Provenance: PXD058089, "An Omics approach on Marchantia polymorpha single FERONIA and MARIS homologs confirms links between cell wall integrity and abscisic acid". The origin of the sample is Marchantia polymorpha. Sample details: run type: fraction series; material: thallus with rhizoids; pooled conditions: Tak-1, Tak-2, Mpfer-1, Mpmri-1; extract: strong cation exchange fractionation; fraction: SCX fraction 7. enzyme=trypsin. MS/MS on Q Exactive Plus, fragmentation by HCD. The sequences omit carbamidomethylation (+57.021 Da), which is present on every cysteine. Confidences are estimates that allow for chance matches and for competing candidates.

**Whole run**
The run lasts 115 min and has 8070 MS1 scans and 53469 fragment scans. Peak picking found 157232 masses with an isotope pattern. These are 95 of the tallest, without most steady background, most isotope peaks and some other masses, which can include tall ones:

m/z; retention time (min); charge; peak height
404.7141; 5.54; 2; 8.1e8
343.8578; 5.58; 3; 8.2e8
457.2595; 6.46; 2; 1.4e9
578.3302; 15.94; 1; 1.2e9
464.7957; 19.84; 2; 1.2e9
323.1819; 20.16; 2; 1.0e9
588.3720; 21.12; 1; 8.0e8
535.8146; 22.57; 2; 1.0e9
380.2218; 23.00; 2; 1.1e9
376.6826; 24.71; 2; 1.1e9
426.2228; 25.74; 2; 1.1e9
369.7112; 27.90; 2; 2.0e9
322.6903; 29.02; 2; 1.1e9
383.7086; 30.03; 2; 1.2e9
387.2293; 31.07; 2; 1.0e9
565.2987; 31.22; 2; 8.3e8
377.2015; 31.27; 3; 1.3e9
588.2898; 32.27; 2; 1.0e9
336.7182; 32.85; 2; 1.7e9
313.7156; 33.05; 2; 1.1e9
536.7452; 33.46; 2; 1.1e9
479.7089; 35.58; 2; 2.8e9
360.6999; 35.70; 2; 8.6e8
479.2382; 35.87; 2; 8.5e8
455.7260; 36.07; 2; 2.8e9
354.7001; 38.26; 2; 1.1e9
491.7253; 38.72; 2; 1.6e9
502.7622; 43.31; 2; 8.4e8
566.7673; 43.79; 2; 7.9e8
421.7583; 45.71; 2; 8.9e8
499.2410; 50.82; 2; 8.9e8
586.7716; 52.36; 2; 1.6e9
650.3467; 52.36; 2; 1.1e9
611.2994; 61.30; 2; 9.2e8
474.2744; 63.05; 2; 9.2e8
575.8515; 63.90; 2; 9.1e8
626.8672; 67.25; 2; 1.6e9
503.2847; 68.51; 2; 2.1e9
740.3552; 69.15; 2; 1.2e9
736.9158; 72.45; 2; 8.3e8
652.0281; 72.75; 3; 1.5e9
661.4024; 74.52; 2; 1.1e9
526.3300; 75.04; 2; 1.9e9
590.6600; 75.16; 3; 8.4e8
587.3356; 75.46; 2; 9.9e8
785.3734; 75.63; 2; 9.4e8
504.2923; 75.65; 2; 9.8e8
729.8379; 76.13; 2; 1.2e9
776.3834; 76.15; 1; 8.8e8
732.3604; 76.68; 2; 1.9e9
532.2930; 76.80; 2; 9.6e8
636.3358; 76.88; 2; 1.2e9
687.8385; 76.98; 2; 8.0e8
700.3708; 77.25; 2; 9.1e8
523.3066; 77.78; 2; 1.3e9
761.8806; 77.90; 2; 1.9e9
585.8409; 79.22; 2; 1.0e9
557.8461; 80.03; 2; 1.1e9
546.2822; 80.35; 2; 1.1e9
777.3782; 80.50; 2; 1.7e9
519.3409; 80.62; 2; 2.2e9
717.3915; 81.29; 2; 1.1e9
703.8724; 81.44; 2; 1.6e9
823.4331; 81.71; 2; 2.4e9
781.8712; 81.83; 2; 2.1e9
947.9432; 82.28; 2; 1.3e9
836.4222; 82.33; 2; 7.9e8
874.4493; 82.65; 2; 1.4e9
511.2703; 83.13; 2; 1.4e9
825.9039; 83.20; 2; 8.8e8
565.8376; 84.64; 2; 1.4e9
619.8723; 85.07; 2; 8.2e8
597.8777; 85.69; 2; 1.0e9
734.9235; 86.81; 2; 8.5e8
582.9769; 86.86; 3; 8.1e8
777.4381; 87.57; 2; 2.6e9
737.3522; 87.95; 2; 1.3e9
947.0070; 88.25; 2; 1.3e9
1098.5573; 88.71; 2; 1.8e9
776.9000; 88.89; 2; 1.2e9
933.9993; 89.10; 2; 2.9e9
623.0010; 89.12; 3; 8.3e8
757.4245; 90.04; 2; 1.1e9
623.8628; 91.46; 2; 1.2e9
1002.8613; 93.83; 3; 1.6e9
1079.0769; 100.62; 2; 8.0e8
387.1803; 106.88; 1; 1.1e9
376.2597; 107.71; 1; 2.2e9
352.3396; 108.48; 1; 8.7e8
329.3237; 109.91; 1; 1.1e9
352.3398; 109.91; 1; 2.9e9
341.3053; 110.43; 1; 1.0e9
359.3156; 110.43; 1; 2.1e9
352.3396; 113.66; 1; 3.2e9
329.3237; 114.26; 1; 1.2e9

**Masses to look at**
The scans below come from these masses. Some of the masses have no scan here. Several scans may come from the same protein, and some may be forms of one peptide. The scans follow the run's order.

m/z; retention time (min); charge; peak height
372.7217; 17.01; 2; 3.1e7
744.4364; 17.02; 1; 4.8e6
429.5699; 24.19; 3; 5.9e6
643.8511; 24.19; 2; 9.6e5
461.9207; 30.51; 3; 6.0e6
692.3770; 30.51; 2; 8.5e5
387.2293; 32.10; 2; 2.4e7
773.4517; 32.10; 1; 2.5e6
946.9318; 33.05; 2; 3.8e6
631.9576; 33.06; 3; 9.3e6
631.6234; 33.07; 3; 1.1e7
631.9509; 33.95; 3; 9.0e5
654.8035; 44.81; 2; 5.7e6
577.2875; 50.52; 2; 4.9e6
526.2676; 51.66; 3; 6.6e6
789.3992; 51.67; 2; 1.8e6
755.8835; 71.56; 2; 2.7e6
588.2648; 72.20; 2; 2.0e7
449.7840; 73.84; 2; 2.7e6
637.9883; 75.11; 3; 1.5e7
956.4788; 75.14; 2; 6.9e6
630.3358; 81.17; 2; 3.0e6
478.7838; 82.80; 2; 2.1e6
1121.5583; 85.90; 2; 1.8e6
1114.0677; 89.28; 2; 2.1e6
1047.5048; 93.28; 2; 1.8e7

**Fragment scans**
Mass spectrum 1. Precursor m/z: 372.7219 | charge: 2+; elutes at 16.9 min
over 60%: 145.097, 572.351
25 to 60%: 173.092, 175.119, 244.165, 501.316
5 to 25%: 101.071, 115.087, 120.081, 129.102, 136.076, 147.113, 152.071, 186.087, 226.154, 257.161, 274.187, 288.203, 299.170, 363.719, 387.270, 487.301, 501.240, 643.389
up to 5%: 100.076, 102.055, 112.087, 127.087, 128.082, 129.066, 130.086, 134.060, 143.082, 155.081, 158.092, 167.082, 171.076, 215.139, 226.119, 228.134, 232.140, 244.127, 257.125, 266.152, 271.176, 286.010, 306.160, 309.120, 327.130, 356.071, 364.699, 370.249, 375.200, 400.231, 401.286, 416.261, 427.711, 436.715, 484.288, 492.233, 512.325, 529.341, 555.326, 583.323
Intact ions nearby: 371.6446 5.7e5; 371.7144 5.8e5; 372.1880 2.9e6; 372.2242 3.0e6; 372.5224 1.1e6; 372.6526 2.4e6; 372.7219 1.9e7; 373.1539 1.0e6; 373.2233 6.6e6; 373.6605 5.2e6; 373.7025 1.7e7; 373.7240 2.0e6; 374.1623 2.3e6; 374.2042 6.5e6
ID: TAANIVR
How sure: confident, 99%
Peak identities:
immonium R-17	112.09
int(AA-28)	115.09
int(AA)	143.08
a2	145.10
b2-18	155.08
y1-17	158.09
b2	173.09
y1	175.12
int(AN)	186.09
b3-18	226.12
int(NI)	228.13
b3	244.13
int(AAN)	257.13
y2-17	257.16
y2	274.19
int(ANI)	299.17
p-18^2	363.72
y3-17	370.25
y3	387.27
y4-17	484.29
y4	501.32
y5-17	555.33
y5	572.35
y6	643.39

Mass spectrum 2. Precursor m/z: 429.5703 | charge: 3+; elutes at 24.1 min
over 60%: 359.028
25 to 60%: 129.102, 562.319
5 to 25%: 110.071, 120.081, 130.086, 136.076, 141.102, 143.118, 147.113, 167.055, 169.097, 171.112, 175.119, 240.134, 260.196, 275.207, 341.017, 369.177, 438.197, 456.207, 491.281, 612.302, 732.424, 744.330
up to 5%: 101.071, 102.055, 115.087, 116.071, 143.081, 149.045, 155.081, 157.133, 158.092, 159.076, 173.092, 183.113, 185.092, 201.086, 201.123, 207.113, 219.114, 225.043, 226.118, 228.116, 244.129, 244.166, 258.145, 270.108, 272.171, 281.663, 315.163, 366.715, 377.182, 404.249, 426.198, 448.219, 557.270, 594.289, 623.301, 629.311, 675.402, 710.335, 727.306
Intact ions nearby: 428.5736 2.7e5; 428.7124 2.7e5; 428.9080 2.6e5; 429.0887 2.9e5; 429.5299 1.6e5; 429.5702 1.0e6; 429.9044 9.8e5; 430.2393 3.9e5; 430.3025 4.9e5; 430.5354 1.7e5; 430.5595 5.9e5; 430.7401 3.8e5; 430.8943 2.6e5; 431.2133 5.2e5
ID: PAAESVGIASEKK
How sure: confident, 99%
Peak identities:
immonium E	102.06
y1-18	129.10
y1-17	130.09
a2	141.10
y1	147.11
b2	169.10
int(SVG-18)	226.12
b3	240.13
int(SVG)	244.13
y2	275.21
y5^2	281.66
y7^2	366.72
b4	369.18
y3	404.25
b5-18	438.20
b5	456.21
y4	491.28
y5	562.32
b7-18	594.29
b7	612.30
y6	675.40
y7	732.42

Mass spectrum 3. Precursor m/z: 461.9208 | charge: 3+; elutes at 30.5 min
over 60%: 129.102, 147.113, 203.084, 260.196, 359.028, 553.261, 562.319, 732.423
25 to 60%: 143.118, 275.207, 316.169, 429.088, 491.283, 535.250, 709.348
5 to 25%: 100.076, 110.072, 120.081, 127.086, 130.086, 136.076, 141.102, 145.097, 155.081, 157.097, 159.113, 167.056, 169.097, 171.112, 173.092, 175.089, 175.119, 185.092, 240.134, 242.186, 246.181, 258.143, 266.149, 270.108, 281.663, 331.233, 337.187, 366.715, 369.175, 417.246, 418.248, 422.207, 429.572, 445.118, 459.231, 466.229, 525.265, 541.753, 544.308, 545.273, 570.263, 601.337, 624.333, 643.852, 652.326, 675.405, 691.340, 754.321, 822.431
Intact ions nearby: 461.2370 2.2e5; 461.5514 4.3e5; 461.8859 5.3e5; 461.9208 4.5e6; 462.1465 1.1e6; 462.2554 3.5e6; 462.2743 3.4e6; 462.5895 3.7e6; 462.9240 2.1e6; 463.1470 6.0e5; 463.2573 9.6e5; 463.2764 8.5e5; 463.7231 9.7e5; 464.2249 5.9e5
Against scan 2, the neutral mass is about 97.05 Da heavier. The peaks in common include that scan's y1, y2, y4, y5, y5^2, y6, y7 and y7^2. Moved by the same mass: that scan's b2 to 266.15 (b3 here), b3 to 337.19 (b4 here), b4 to 466.23 (b5 here), b5 to 553.26 (b6 here), b7 to 709.35 (b8 here).
ID: PPAAESVGIASEKK
How sure: confident, 99%
Peak identities:
y1-18	129.10
y1-17	130.09
int(PA-28)	141.10
int(GI-28)	143.12
y1	147.11
int(VG)	157.10
int(PA)	169.10
int(GI)	171.11
int(PAA)	240.13
int(EK)	258.14
b3	266.15
y2	275.21
y5^2	281.66
b4	337.19
y7^2	366.72
int(PAAE)	369.18
y13^3	429.57
b5	466.23
y4	491.28
a6	525.27
b6-18	535.25
y5-18	544.31
b6	553.26
y5	562.32
a7	624.33
y13^2	643.85
b7	652.33
y6	675.41
b8-18	691.34
b8	709.35
y7	732.42
b9	822.43

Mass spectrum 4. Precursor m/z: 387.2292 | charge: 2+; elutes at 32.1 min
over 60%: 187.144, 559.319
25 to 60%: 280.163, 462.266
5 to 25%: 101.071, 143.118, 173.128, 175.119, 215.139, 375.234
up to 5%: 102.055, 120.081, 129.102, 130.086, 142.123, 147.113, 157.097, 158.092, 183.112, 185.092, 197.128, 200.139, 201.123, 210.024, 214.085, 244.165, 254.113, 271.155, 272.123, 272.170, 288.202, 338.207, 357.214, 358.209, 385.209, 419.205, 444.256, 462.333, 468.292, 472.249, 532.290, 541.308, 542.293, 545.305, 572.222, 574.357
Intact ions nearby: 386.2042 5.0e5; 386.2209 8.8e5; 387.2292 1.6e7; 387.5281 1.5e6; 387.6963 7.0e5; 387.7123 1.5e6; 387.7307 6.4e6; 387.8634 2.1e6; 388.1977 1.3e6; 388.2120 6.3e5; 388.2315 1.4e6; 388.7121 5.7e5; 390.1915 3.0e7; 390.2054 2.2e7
ID: TLPSSIR
How sure: confident, 98%
Peak identities:
int(PS-28)	157.10
y1-17	158.09
int(SI-28)	173.13
y1	175.12
int(SI-18)	183.11
int(PS)	185.09
a2	187.14
b2-18	197.13
int(SI)	201.12
b2	215.14
int(PSS-18)	254.11
y5-18^2	271.16
int(PSS)	272.12
y5^2	280.16
y2	288.20
y3-17	358.21
y3	375.23
int(LPSS)	385.21
y4-18	444.26
y4	462.27
y5-18	541.31
y5-17	542.29
y5	559.32

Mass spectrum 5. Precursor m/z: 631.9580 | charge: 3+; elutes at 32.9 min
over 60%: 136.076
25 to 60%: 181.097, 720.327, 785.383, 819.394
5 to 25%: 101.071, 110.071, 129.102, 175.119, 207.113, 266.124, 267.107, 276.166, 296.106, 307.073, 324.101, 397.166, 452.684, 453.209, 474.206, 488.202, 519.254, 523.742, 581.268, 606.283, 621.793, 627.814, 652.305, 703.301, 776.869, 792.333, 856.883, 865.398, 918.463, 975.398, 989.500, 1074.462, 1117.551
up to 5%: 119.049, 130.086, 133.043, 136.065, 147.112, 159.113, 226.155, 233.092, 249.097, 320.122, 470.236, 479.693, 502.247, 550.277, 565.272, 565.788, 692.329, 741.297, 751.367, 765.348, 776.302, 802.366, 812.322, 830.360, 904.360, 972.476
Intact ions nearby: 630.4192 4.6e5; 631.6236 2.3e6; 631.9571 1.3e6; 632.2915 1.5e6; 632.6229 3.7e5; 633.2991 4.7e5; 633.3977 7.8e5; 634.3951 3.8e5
ID: YCSVEHQAVVNSNETR via the M+1 peak
How sure: confident, 99%
Peak identities:
immonium Q	101.07
immonium H	110.07
immonium C(cam)	133.04
immonium Y	136.08
y1	175.12
int(EH-18)	249.10
int(HQ)	266.12
int(EH)	267.11
y2	276.17
a2	296.11
b2	324.10
b7^2	452.68
int(SVEH)	453.21
b8-17^2	479.69
b8^2	488.20
y4	519.25
y10-18^2	550.28
y5	606.28
y11^2	627.81
y12^2	692.33
y6-17	703.30
y6	720.33
b6	776.30
y14-17^2	776.87
y14^2	785.38
y7-17	802.37
y7	819.39
y15-17^2	856.88
y15^2	865.40
b7	904.36
y8	918.46
y9-17	972.48
b8	975.40
y9	989.50
b9	1074.46
y10	1117.55

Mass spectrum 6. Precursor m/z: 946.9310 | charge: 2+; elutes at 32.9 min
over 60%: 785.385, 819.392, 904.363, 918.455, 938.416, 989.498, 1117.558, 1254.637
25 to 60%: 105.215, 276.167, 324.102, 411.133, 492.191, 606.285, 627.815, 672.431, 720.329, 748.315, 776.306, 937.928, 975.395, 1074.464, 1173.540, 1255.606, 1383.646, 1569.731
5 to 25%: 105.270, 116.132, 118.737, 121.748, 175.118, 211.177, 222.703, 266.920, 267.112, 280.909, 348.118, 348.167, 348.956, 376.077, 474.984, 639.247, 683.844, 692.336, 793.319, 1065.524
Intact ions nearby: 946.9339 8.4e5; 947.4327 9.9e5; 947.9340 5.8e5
ID: YCSVEHQAVVNSNETR
How sure: confident, 99%
Peak identities:
y1	175.12
y2	276.17
b2	324.10
b3	411.13
b4-18	492.19
y5	606.29
y11^2	627.82
b5	639.25
y12^2	692.34
y6	720.33
b6	776.31
y14^2	785.39
y7	819.39
b7	904.36
y8	918.46
p-18^2	937.93
p-17^2	938.42
b8	975.40
y9	989.50
b9	1074.46
y10	1117.56
b10	1173.54
y11	1254.64
y12	1383.65

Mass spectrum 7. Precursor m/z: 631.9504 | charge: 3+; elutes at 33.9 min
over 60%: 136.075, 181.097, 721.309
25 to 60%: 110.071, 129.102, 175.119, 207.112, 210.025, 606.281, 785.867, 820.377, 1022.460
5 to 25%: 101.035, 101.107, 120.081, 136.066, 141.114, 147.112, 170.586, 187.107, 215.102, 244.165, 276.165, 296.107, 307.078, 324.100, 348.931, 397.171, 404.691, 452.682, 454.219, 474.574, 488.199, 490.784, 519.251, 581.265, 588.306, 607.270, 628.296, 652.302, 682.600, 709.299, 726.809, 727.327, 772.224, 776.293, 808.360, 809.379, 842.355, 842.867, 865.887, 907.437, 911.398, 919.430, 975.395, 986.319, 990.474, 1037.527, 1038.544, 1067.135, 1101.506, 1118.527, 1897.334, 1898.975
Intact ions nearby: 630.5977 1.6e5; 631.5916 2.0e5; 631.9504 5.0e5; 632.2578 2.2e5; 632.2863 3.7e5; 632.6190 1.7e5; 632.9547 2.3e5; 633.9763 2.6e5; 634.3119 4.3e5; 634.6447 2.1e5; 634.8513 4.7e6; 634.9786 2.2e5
Compared with scan 6, the neutral mass is about 0.98 Da heavier. The peaks in common include that scan's b2, b6, b8, y1, y2 and y5. Moved by the same mass: that scan's y6 to 721.31, y7 to 820.38, y8 to 919.43, y9 to 990.47, y10 to 1118.53.
ID: YCSVEHQAVVN(+0.98)SNETR
How sure: confident, 99%
Peak identities:
immonium H	110.07
immonium Y	136.08
y1	175.12
int(SV)	187.11
int(VN(+0.98))	215.10
y2	276.17
a2	296.11
b2	324.10
b7^2	452.68
b8^2	488.20
y4	519.25
y5	606.28
y11^2	628.30
y6	721.31
b6	776.29
y14^2	785.87
y7	820.38
y15^2	865.89
y8	919.43
b8	975.40
y9	990.47
y10-17	1101.51
y10	1118.53

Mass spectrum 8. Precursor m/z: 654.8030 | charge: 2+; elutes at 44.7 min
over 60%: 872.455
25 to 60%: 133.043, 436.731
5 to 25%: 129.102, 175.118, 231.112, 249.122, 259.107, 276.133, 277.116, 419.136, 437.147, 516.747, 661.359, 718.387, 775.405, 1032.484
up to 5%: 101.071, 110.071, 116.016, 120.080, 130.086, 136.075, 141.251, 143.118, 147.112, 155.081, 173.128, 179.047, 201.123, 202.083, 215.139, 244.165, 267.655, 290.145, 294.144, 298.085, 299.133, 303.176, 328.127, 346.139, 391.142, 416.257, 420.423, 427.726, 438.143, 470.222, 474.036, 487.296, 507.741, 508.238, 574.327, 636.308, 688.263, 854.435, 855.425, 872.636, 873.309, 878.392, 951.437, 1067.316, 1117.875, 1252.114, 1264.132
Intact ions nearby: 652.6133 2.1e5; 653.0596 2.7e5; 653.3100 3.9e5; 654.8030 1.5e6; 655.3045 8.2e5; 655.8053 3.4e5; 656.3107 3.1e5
ID: EFCPGGSSALQR
How sure: confident, 99%
Peak identities:
immonium Q	101.07
immonium F	120.08
immonium C(cam)	133.04
int(PG)	155.08
y1	175.12
int(GGS)	202.08
a2	249.12
b2-18	259.11
b2	277.12
int(PGGS)	299.13
y2	303.18
y3	416.26
b3-18	419.14
y9-18^2	427.73
y9^2	436.73
b3	437.15
y4	487.30
y10-18^2	507.74
y10-17^2	508.24
y10^2	516.75
y5	574.33
y6	661.36
y7	718.39
y8	775.41
y9-17	855.43
y9	872.46
y10	1032.48

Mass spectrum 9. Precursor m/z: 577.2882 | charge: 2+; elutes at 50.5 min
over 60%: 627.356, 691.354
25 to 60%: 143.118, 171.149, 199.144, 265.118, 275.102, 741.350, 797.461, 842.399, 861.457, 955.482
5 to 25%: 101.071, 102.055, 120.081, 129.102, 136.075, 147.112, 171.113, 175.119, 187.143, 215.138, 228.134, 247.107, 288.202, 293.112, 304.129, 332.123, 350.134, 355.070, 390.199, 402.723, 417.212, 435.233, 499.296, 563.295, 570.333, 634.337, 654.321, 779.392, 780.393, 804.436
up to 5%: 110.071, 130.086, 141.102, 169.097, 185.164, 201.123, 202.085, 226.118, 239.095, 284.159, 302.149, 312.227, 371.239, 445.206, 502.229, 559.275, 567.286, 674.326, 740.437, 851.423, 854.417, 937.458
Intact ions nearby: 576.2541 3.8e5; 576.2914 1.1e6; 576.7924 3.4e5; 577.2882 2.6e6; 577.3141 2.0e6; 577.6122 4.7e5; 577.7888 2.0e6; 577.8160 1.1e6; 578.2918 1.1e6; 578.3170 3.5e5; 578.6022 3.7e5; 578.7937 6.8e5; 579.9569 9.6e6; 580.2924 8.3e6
ID: EYGIGAQM(+15.99)LR
How sure: confident, 99%
Peak identities:
immonium Q	101.07
a1	102.06
immonium Y	136.08
y1	175.12
int(GIG)	228.13
a2	265.12
b2-18	275.10
y2	288.20
b2	293.11
b3-18	332.12
b3	350.13
y3-64	371.24
y7^2	402.72
y3	435.23
b4-18	445.21
y4-64	499.30
b5-18	502.23
y4	563.30
y5-64	570.33
y6-64	627.36
y5	634.34
y6-17	674.33
y6	691.35
y7-64	740.44
y8-64	797.46
y7	804.44
y8	861.46
Probably co-isolated: VVLTSSSSAFR (2+), giving b2 199.14, b3 312.23, y5 567.29, y6 654.32, y7 741.35, y8 842.40, y9 955.48

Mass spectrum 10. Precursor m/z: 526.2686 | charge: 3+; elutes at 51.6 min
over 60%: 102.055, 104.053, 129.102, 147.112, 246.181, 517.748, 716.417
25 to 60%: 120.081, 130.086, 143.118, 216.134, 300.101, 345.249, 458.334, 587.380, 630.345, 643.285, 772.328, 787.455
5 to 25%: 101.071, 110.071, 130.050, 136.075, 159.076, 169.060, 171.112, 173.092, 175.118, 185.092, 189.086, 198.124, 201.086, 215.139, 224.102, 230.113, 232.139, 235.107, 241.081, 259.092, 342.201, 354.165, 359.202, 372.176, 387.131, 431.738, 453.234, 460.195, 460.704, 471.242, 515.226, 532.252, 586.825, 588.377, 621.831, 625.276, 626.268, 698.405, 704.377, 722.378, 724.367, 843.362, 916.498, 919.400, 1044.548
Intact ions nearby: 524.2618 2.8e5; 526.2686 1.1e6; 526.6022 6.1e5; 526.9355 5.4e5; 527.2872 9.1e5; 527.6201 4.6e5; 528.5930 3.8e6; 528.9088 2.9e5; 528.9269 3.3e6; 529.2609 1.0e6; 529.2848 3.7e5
ID: EGMSKQEAEELVVK
How sure: confident, 99%
Peak identities:
immonium Q	101.07
a1	102.06
immonium M	104.05
y1-18	129.10
y1-17	130.09
y1	147.11
a2	159.08
b2-18	169.06
int(EA-28)	173.09
int(SK-18)	198.12
int(EA)	201.09
int(SK)	216.13
int(EE-18)	241.08
y2	246.18
int(EE)	259.09
b3-18	300.10
int(ELV)	342.20
y3	345.25
int(EEL-18)	354.17
int(EEL)	372.18
b4-18	387.13
y4	458.33
int(EELV)	471.24
b5-18	515.23
y10^2	586.83
y5	587.38
y11-17^2	621.83
y11^2	630.35
b6-18	643.29
y6-18	698.41
y6	716.42
y13^2	724.37
b7-18	772.33
y7	787.46
b8-18	843.36
y8	916.50
y9	1044.55

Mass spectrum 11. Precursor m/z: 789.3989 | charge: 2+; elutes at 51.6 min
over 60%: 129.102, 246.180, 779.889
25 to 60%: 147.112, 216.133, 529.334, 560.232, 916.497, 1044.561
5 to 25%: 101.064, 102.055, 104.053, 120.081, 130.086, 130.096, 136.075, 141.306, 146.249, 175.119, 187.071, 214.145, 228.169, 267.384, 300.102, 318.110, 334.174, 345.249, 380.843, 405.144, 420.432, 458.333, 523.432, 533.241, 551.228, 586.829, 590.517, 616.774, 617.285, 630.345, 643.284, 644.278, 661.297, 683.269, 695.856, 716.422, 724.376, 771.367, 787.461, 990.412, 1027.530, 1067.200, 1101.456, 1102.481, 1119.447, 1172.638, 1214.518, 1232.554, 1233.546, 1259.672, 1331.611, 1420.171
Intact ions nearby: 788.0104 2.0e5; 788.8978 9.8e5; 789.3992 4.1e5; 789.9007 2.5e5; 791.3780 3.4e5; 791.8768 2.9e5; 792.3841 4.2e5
ID: EGMSKQEAEELVVK via the M+1 peak
How sure: confident, 99%
Peak identities:
a1	102.06
immonium M	104.05
y1-18	129.10
y1-17	130.09
y1	147.11
b2	187.07
int(SK)	216.13
y2-18	228.17
y2	246.18
b3-18	300.10
b3	318.11
y3	345.25
b4	405.14
y4	458.33
b5	533.24
b10-18^2	551.23
b10^2	560.23
y10^2	586.83
b11^2	616.77
y11^2	630.35
b6-18	643.28
b6-17	644.28
b6	661.30
y12^2	695.86
y6	716.42
y13^2	724.38
p-18^2	779.89
y7	787.46
y8	916.50
b9	990.41
y9-17	1027.53
y9	1044.56
b10-18	1101.46
b10	1119.45
y10	1172.64
b11-18	1214.52
b11	1232.55
y11	1259.67
b12	1331.61

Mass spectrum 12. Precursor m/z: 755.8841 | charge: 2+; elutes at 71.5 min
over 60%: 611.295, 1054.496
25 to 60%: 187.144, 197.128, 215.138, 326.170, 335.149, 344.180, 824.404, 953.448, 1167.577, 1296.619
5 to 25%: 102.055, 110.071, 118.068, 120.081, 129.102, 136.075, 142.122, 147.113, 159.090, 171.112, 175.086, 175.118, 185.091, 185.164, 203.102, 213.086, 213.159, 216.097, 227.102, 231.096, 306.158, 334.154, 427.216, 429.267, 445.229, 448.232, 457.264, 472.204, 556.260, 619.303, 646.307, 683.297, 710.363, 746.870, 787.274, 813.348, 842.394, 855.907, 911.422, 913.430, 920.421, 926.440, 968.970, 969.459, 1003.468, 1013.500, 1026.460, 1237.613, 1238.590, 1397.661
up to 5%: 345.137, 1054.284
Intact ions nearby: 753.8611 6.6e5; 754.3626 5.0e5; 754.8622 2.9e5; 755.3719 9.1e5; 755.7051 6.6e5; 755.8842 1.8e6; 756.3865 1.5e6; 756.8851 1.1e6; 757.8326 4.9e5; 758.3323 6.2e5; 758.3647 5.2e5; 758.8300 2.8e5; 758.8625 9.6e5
ID: ITELTENVYICR
How sure: confident, 99%
Peak identities:
immonium E	102.06
immonium Y	136.08
y1	175.12
a2	187.14
b2-18	197.13
int(TE-28)	203.10
int(TE-18)	213.09
b2	215.14
int(TE)	231.10
b3-18	326.17
y2	335.15
b3	344.18
int(TEN)	345.14
a4	429.27
int(TELT)	445.23
y3	448.23
b4	457.26
y4	611.30
y5	710.36
p-18^2	746.87
y6	824.40
y7	953.45
y8	1054.50
y9	1167.58
y10	1296.62
y11	1397.66

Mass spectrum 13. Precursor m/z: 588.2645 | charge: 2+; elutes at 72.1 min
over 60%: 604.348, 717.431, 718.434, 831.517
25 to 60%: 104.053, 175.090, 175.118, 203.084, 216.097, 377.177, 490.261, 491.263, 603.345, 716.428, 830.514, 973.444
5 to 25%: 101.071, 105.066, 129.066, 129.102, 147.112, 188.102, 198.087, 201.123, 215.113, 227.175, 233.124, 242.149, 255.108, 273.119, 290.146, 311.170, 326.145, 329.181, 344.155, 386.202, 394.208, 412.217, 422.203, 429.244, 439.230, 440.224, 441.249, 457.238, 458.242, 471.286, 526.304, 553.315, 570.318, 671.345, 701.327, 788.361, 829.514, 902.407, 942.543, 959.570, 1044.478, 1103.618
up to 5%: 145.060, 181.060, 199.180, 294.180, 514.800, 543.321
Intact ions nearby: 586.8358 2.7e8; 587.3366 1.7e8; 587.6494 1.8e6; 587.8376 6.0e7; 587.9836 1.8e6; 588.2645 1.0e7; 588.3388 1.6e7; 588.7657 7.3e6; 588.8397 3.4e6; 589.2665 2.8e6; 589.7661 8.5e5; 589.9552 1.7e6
ID: MAANSMEFFK
How sure: fairly confident, 90%
Peak identities:
immonium M	104.05
y1-18	129.10
y1	147.11
a2	175.09
b2	203.08
y2	294.18
y3	441.25
y5	701.33
y6	788.36
y7	902.41
y8	973.44
y9	1044.48
Probably co-isolated: AGSQLLILSDR (2+), giving b2 129.07, y1 175.12, b3 216.10, y2 290.15, b4 344.16, y3 377.18, b5 457.24, y4 490.26, b6 570.32, y5 603.35, y6 716.43, y7 829.51

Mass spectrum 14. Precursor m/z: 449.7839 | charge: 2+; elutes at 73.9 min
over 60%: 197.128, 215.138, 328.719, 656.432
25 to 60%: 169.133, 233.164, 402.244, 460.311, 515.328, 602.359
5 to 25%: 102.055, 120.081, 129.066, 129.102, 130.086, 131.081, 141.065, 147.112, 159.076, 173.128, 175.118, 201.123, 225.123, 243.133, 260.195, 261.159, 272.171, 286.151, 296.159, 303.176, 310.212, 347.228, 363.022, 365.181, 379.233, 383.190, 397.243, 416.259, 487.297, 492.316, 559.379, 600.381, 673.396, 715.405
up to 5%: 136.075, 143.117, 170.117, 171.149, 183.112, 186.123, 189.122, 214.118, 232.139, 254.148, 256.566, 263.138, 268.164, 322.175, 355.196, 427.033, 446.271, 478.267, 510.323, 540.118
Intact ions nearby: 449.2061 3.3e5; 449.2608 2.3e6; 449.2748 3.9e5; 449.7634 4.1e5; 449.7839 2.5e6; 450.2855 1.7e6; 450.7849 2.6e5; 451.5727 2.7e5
ID: EIPVISLK
How sure: confident, 99%
Peak identities:
a1	102.06
y1-18	129.10
y1-17	130.09
y1	147.11
int(PV-28)	169.13
int(IS-28)	173.13
int(IS-18)	183.11
int(PV)	197.13
int(IS)	201.12
a2	215.14
b2-18	225.12
b2	243.13
y2	260.20
int(IPV)	310.21
b3-18	322.18
y6^2	328.72
y3	347.23
int(PVIS)	397.24
y4	460.31
int(PVISL)	510.32
y5	559.38
y6	656.43

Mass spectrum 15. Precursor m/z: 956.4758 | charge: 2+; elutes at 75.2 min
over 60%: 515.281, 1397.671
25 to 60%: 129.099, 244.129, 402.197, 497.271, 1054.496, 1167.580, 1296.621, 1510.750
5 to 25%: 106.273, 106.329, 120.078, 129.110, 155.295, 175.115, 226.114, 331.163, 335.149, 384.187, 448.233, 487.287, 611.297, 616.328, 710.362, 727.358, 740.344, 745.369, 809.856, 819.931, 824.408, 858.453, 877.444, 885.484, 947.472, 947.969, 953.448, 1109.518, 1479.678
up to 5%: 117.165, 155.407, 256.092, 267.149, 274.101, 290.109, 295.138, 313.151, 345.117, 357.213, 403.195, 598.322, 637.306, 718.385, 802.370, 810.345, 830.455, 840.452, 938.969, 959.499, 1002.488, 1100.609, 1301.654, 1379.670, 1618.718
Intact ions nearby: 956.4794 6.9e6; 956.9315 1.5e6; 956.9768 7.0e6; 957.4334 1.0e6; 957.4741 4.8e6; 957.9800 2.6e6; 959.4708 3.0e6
Compared with scan 12, the neutral mass is about 401.18 Da heavier. The peaks in common include that scan's y4, y5, y6, y7, y8, y9, y10 and y11. Moved by the same mass: scan 12's b2 to 616.33 (b6 here), b3 to 745.37 (b7 here), b4 to 858.45 (b8 here).
ID: ASDKITELTENVYICR
How sure: confident, 99%
Peak identities:
int(DK)	244.13
b3-18	256.09
b3	274.10
int(SDK-18)	313.15
int(SDK)	331.16
y2	335.15
int(DKI)	357.21
b4-18	384.19
b4	402.20
y3	448.23
a5	487.29
b5-18	497.27
b5	515.28
b6-18	598.32
y4	611.30
b6	616.33
y5	710.36
b7-18	727.36
b7	745.37
y13^2	819.93
y6	824.41
a8	830.46
b8-18	840.45
b8	858.45
y14^2	877.44
p-18^2	947.47
p-17^2	947.97
y7	953.45
b9	959.50
y8	1054.50
y9	1167.58
y10	1296.62
b12	1301.65
y11-18	1379.67
y11	1397.67
y12	1510.75

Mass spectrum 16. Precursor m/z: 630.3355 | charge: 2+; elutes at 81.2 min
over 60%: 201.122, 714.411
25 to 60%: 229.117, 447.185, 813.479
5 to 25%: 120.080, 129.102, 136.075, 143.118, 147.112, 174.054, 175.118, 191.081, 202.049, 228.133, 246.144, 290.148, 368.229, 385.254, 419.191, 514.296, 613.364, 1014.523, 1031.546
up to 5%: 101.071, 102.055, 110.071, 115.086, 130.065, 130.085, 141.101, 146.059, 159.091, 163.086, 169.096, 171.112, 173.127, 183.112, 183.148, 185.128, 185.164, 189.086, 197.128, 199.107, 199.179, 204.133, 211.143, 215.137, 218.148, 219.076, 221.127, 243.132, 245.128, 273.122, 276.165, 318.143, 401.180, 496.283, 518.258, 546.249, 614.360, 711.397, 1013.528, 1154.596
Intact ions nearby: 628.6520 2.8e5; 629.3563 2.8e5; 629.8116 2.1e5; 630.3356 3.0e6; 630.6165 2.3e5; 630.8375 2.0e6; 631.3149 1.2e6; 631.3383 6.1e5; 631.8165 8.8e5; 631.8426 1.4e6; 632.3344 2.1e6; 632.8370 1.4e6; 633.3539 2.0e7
ID: DLW(+31.99)VTVEPIR
How sure: fairly confident, 90%
Peak identities:
immonium E	102.06
immonium W	159.09
y1	175.12
int(PI-28)	183.15
a2	201.12
int(PI)	211.14
b2	229.12
int(W(+31.99)V-28)	290.15
int(W(+31.99)V)	318.14
y3-17	368.23
y3	385.25
a3	419.19
b3	447.19
y4-18	496.28
y4	514.30
a4	518.26
b4	546.25
y5	613.36
y6	714.41
y7	813.48
y8-18	1013.53
y8-17	1014.52
y8	1031.55

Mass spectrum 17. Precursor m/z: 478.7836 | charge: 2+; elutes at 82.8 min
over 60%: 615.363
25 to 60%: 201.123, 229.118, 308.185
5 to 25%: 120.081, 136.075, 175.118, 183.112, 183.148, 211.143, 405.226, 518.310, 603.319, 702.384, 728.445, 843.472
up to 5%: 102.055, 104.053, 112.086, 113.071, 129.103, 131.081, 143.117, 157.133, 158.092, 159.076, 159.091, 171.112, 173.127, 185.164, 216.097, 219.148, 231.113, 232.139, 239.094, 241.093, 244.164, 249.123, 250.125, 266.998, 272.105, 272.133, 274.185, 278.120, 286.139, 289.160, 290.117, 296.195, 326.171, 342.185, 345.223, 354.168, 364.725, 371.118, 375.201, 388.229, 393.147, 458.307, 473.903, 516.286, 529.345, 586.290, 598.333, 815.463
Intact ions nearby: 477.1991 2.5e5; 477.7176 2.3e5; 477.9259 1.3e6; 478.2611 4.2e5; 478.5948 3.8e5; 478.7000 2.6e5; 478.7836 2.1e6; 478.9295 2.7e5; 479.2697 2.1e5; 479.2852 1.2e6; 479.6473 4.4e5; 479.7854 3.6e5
ID: LDLPLMVR
How sure: confident, 99%
Peak identities:
immonium M	104.05
immonium R-17	112.09
y1-17	158.09
y1	175.12
int(LP-28)	183.15
a2	201.12
int(LP)	211.14
b2	229.12
y2	274.19
y5^2	308.19
int(DLP)	326.17
int(PLM)	342.19
y6^2	364.73
y3	405.23
y4	518.31
y5-17	598.33
y5	615.36
y6	728.45
y7	843.47
Probably co-isolated: DLGMTVLVSQVNR (3+), giving b3 286.14, y2 289.16, y3 388.23, y4 516.29, y5 603.32, y6 702.38

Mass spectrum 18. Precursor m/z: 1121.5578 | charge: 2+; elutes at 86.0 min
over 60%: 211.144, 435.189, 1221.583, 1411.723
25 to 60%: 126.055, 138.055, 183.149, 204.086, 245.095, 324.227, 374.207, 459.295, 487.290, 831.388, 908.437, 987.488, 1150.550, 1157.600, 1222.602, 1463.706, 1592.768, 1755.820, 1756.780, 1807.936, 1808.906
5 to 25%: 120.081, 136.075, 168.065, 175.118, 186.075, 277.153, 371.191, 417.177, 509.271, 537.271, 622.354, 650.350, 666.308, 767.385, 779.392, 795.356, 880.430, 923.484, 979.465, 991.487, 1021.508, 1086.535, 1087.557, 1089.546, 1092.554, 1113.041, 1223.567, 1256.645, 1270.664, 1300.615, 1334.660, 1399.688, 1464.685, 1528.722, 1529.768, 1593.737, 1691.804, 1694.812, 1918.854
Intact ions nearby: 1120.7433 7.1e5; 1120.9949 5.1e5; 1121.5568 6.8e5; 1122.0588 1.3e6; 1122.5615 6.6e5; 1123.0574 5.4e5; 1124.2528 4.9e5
ID: LPLYYEEIAYRPGLEPM(+15.99)TA
How sure: confident, 99%
Peak identities:
immonium Y	136.08
a2	183.15
b2	211.14
int(PM(+15.99))	245.10
int(LY)	277.15
b3	324.23
y4-64	371.19
int(PLY)	374.21
y4-18	417.18
y4	435.19
a4	459.30
b4	487.29
int(PLYY)	537.27
a5	622.35
b5	650.35
int(PLYYE)	666.31
y8-64	767.39
b6	779.39
int(PLYYEE)	795.36
y8	831.39
b7	908.44
y9-64	923.48
y9	987.49
b8	1021.51
b9	1092.55
p-17^2	1113.04
y10	1150.55
y11	1221.58
y12	1334.66
b11	1411.72
y13	1463.71
y14	1592.77
y15	1755.82
b15	1807.94
y16	1918.85

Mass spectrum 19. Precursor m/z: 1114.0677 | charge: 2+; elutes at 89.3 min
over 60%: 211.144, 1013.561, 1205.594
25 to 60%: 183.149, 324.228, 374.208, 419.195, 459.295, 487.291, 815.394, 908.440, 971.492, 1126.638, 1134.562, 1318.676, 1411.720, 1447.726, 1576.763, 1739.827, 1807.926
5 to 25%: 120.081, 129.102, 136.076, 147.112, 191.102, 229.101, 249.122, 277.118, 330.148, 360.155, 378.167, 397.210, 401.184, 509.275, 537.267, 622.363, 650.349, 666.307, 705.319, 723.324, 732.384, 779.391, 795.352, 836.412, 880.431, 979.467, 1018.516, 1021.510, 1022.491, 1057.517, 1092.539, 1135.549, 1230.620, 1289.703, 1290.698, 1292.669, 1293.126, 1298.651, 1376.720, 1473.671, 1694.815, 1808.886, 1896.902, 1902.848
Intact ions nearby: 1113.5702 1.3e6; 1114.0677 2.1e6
ID: LPLYYEEIAYRPGLEPMTA via the M+1 peak
How sure: confident, 99%
Peak identities:
immonium Y	136.08
a2	183.15
y2	191.10
b2	211.14
int(PM)	229.10
b3	324.23
int(PMT)	330.15
int(PLY)	374.21
int(PGLE)	397.21
y4-18	401.18
y4	419.20
a4	459.30
b4	487.29
int(PLYY)	537.27
a5	622.36
b5	650.35
int(PLYYE)	666.31
b6	779.39
int(PLYYEE)	795.35
y8	815.39
b7	908.44
y9	971.49
b17^2	1018.52
b8	1021.51
y10	1134.56
y11	1205.59
y12	1318.68
b11	1411.72
y13	1447.73
y14	1576.76
y15	1739.83
b15	1807.93

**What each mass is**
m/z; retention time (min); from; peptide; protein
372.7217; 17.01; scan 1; TAANIVR; Proteasome subunit beta (A0A176WGP5)
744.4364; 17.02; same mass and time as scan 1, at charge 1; TAANIVR; Proteasome subunit beta (A0A176WGP5)
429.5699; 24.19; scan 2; PAAESVGIASEKK; Fe2OG dioxygenase domain-containing protein (A0A176WKE4)
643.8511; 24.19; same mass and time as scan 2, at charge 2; PAAESVGIASEKK; Fe2OG dioxygenase domain-containing protein (A0A176WKE4)
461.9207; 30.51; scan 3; PPAAESVGIASEKK; Fe2OG dioxygenase domain-containing protein (A0A176WKE4)
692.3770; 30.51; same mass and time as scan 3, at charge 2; PPAAESVGIASEKK; Fe2OG dioxygenase domain-containing protein (A0A176WKE4)
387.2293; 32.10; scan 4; TLPSSIR; Fe2OG dioxygenase domain-containing protein (A0A176WKE4)
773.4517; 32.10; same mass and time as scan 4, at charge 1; TLPSSIR; Fe2OG dioxygenase domain-containing protein (A0A176WKE4)
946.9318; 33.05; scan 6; YCSVEHQAVVNSNETR; Fe2OG dioxygenase domain-containing protein (A0A176WKE4)
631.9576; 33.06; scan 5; YCSVEHQAVVNSNETR via the M+1 peak; Fe2OG dioxygenase domain-containing protein (A0A176WKE4)
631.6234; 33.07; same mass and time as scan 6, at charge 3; YCSVEHQAVVNSNETR; Fe2OG dioxygenase domain-containing protein (A0A176WKE4)
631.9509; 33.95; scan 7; YCSVEHQAVVN(+0.98)SNETR; Fe2OG dioxygenase domain-containing protein (A0A176WKE4)
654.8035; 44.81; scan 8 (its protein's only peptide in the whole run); EFCPGGSSALQR; Uncharacterized protein (A0AAF6AL43) (rests on one peptide)
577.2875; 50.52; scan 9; EYGIGAQM(+15.99)LR; GTP cyclohydrolase II domain-containing protein (A0A176VTD7)
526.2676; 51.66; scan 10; EGMSKQEAEELVVK; Proteasome subunit beta (A0A176WGP5)
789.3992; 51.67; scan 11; EGMSKQEAEELVVK via the M+1 peak; Proteasome subunit beta (A0A176WGP5)
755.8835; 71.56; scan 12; ITELTENVYICR; Proteasome subunit beta (A0A176WGP5)
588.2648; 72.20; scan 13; MAANSMEFFK; Fe2OG dioxygenase domain-containing protein (A0A176WKE4)
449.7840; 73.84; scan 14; EIPVISLK; Fe2OG dioxygenase domain-containing protein (A0A176WKE4)
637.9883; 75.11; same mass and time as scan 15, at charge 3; ASDKITELTENVYICR; Proteasome subunit beta (A0A176WGP5)
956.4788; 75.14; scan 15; ASDKITELTENVYICR; Proteasome subunit beta (A0A176WGP5)
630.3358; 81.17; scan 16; DLW(+31.99)VTVEPIR; Fe2OG dioxygenase domain-containing protein (A0A176WKE4)
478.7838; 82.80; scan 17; LDLPLMVR; GTP cyclohydrolase II domain-containing protein (A0A176VTD7)
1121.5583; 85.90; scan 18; LPLYYEEIAYRPGLEPM(+15.99)TA; Proteasome subunit beta (A0A176WGP5)
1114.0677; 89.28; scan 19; LPLYYEEIAYRPGLEPMTA via the M+1 peak; Proteasome subunit beta (A0A176WGP5)
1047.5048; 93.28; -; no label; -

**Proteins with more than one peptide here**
- Scans 1, 10, 11, 12, 15, 18 and 19: 5 peptides of Proteasome subunit beta (AXG93_1772s1000, A0A176WGP5). These scans cover residues 46-61, 94-100, 161-174 and 210-228 of its 228 residues.
- Scans 2, 3, 4, 5, 6, 7, 13, 14 and 16: 7 peptides of Fe2OG dioxygenase domain-containing protein (AXG93_4689s1130, A0A176WKE4). These scans cover residues 3-16, 55-62, 103-112, 154-160, 264-273 and 292-307 of its 363 residues.
- Scans 9 and 17: 2 peptides of GTP cyclohydrolase II domain-containing protein (AXG93_2402s1330, A0A176VTD7). These scans cover residues 202-209 and 470-479 of its 557 residues.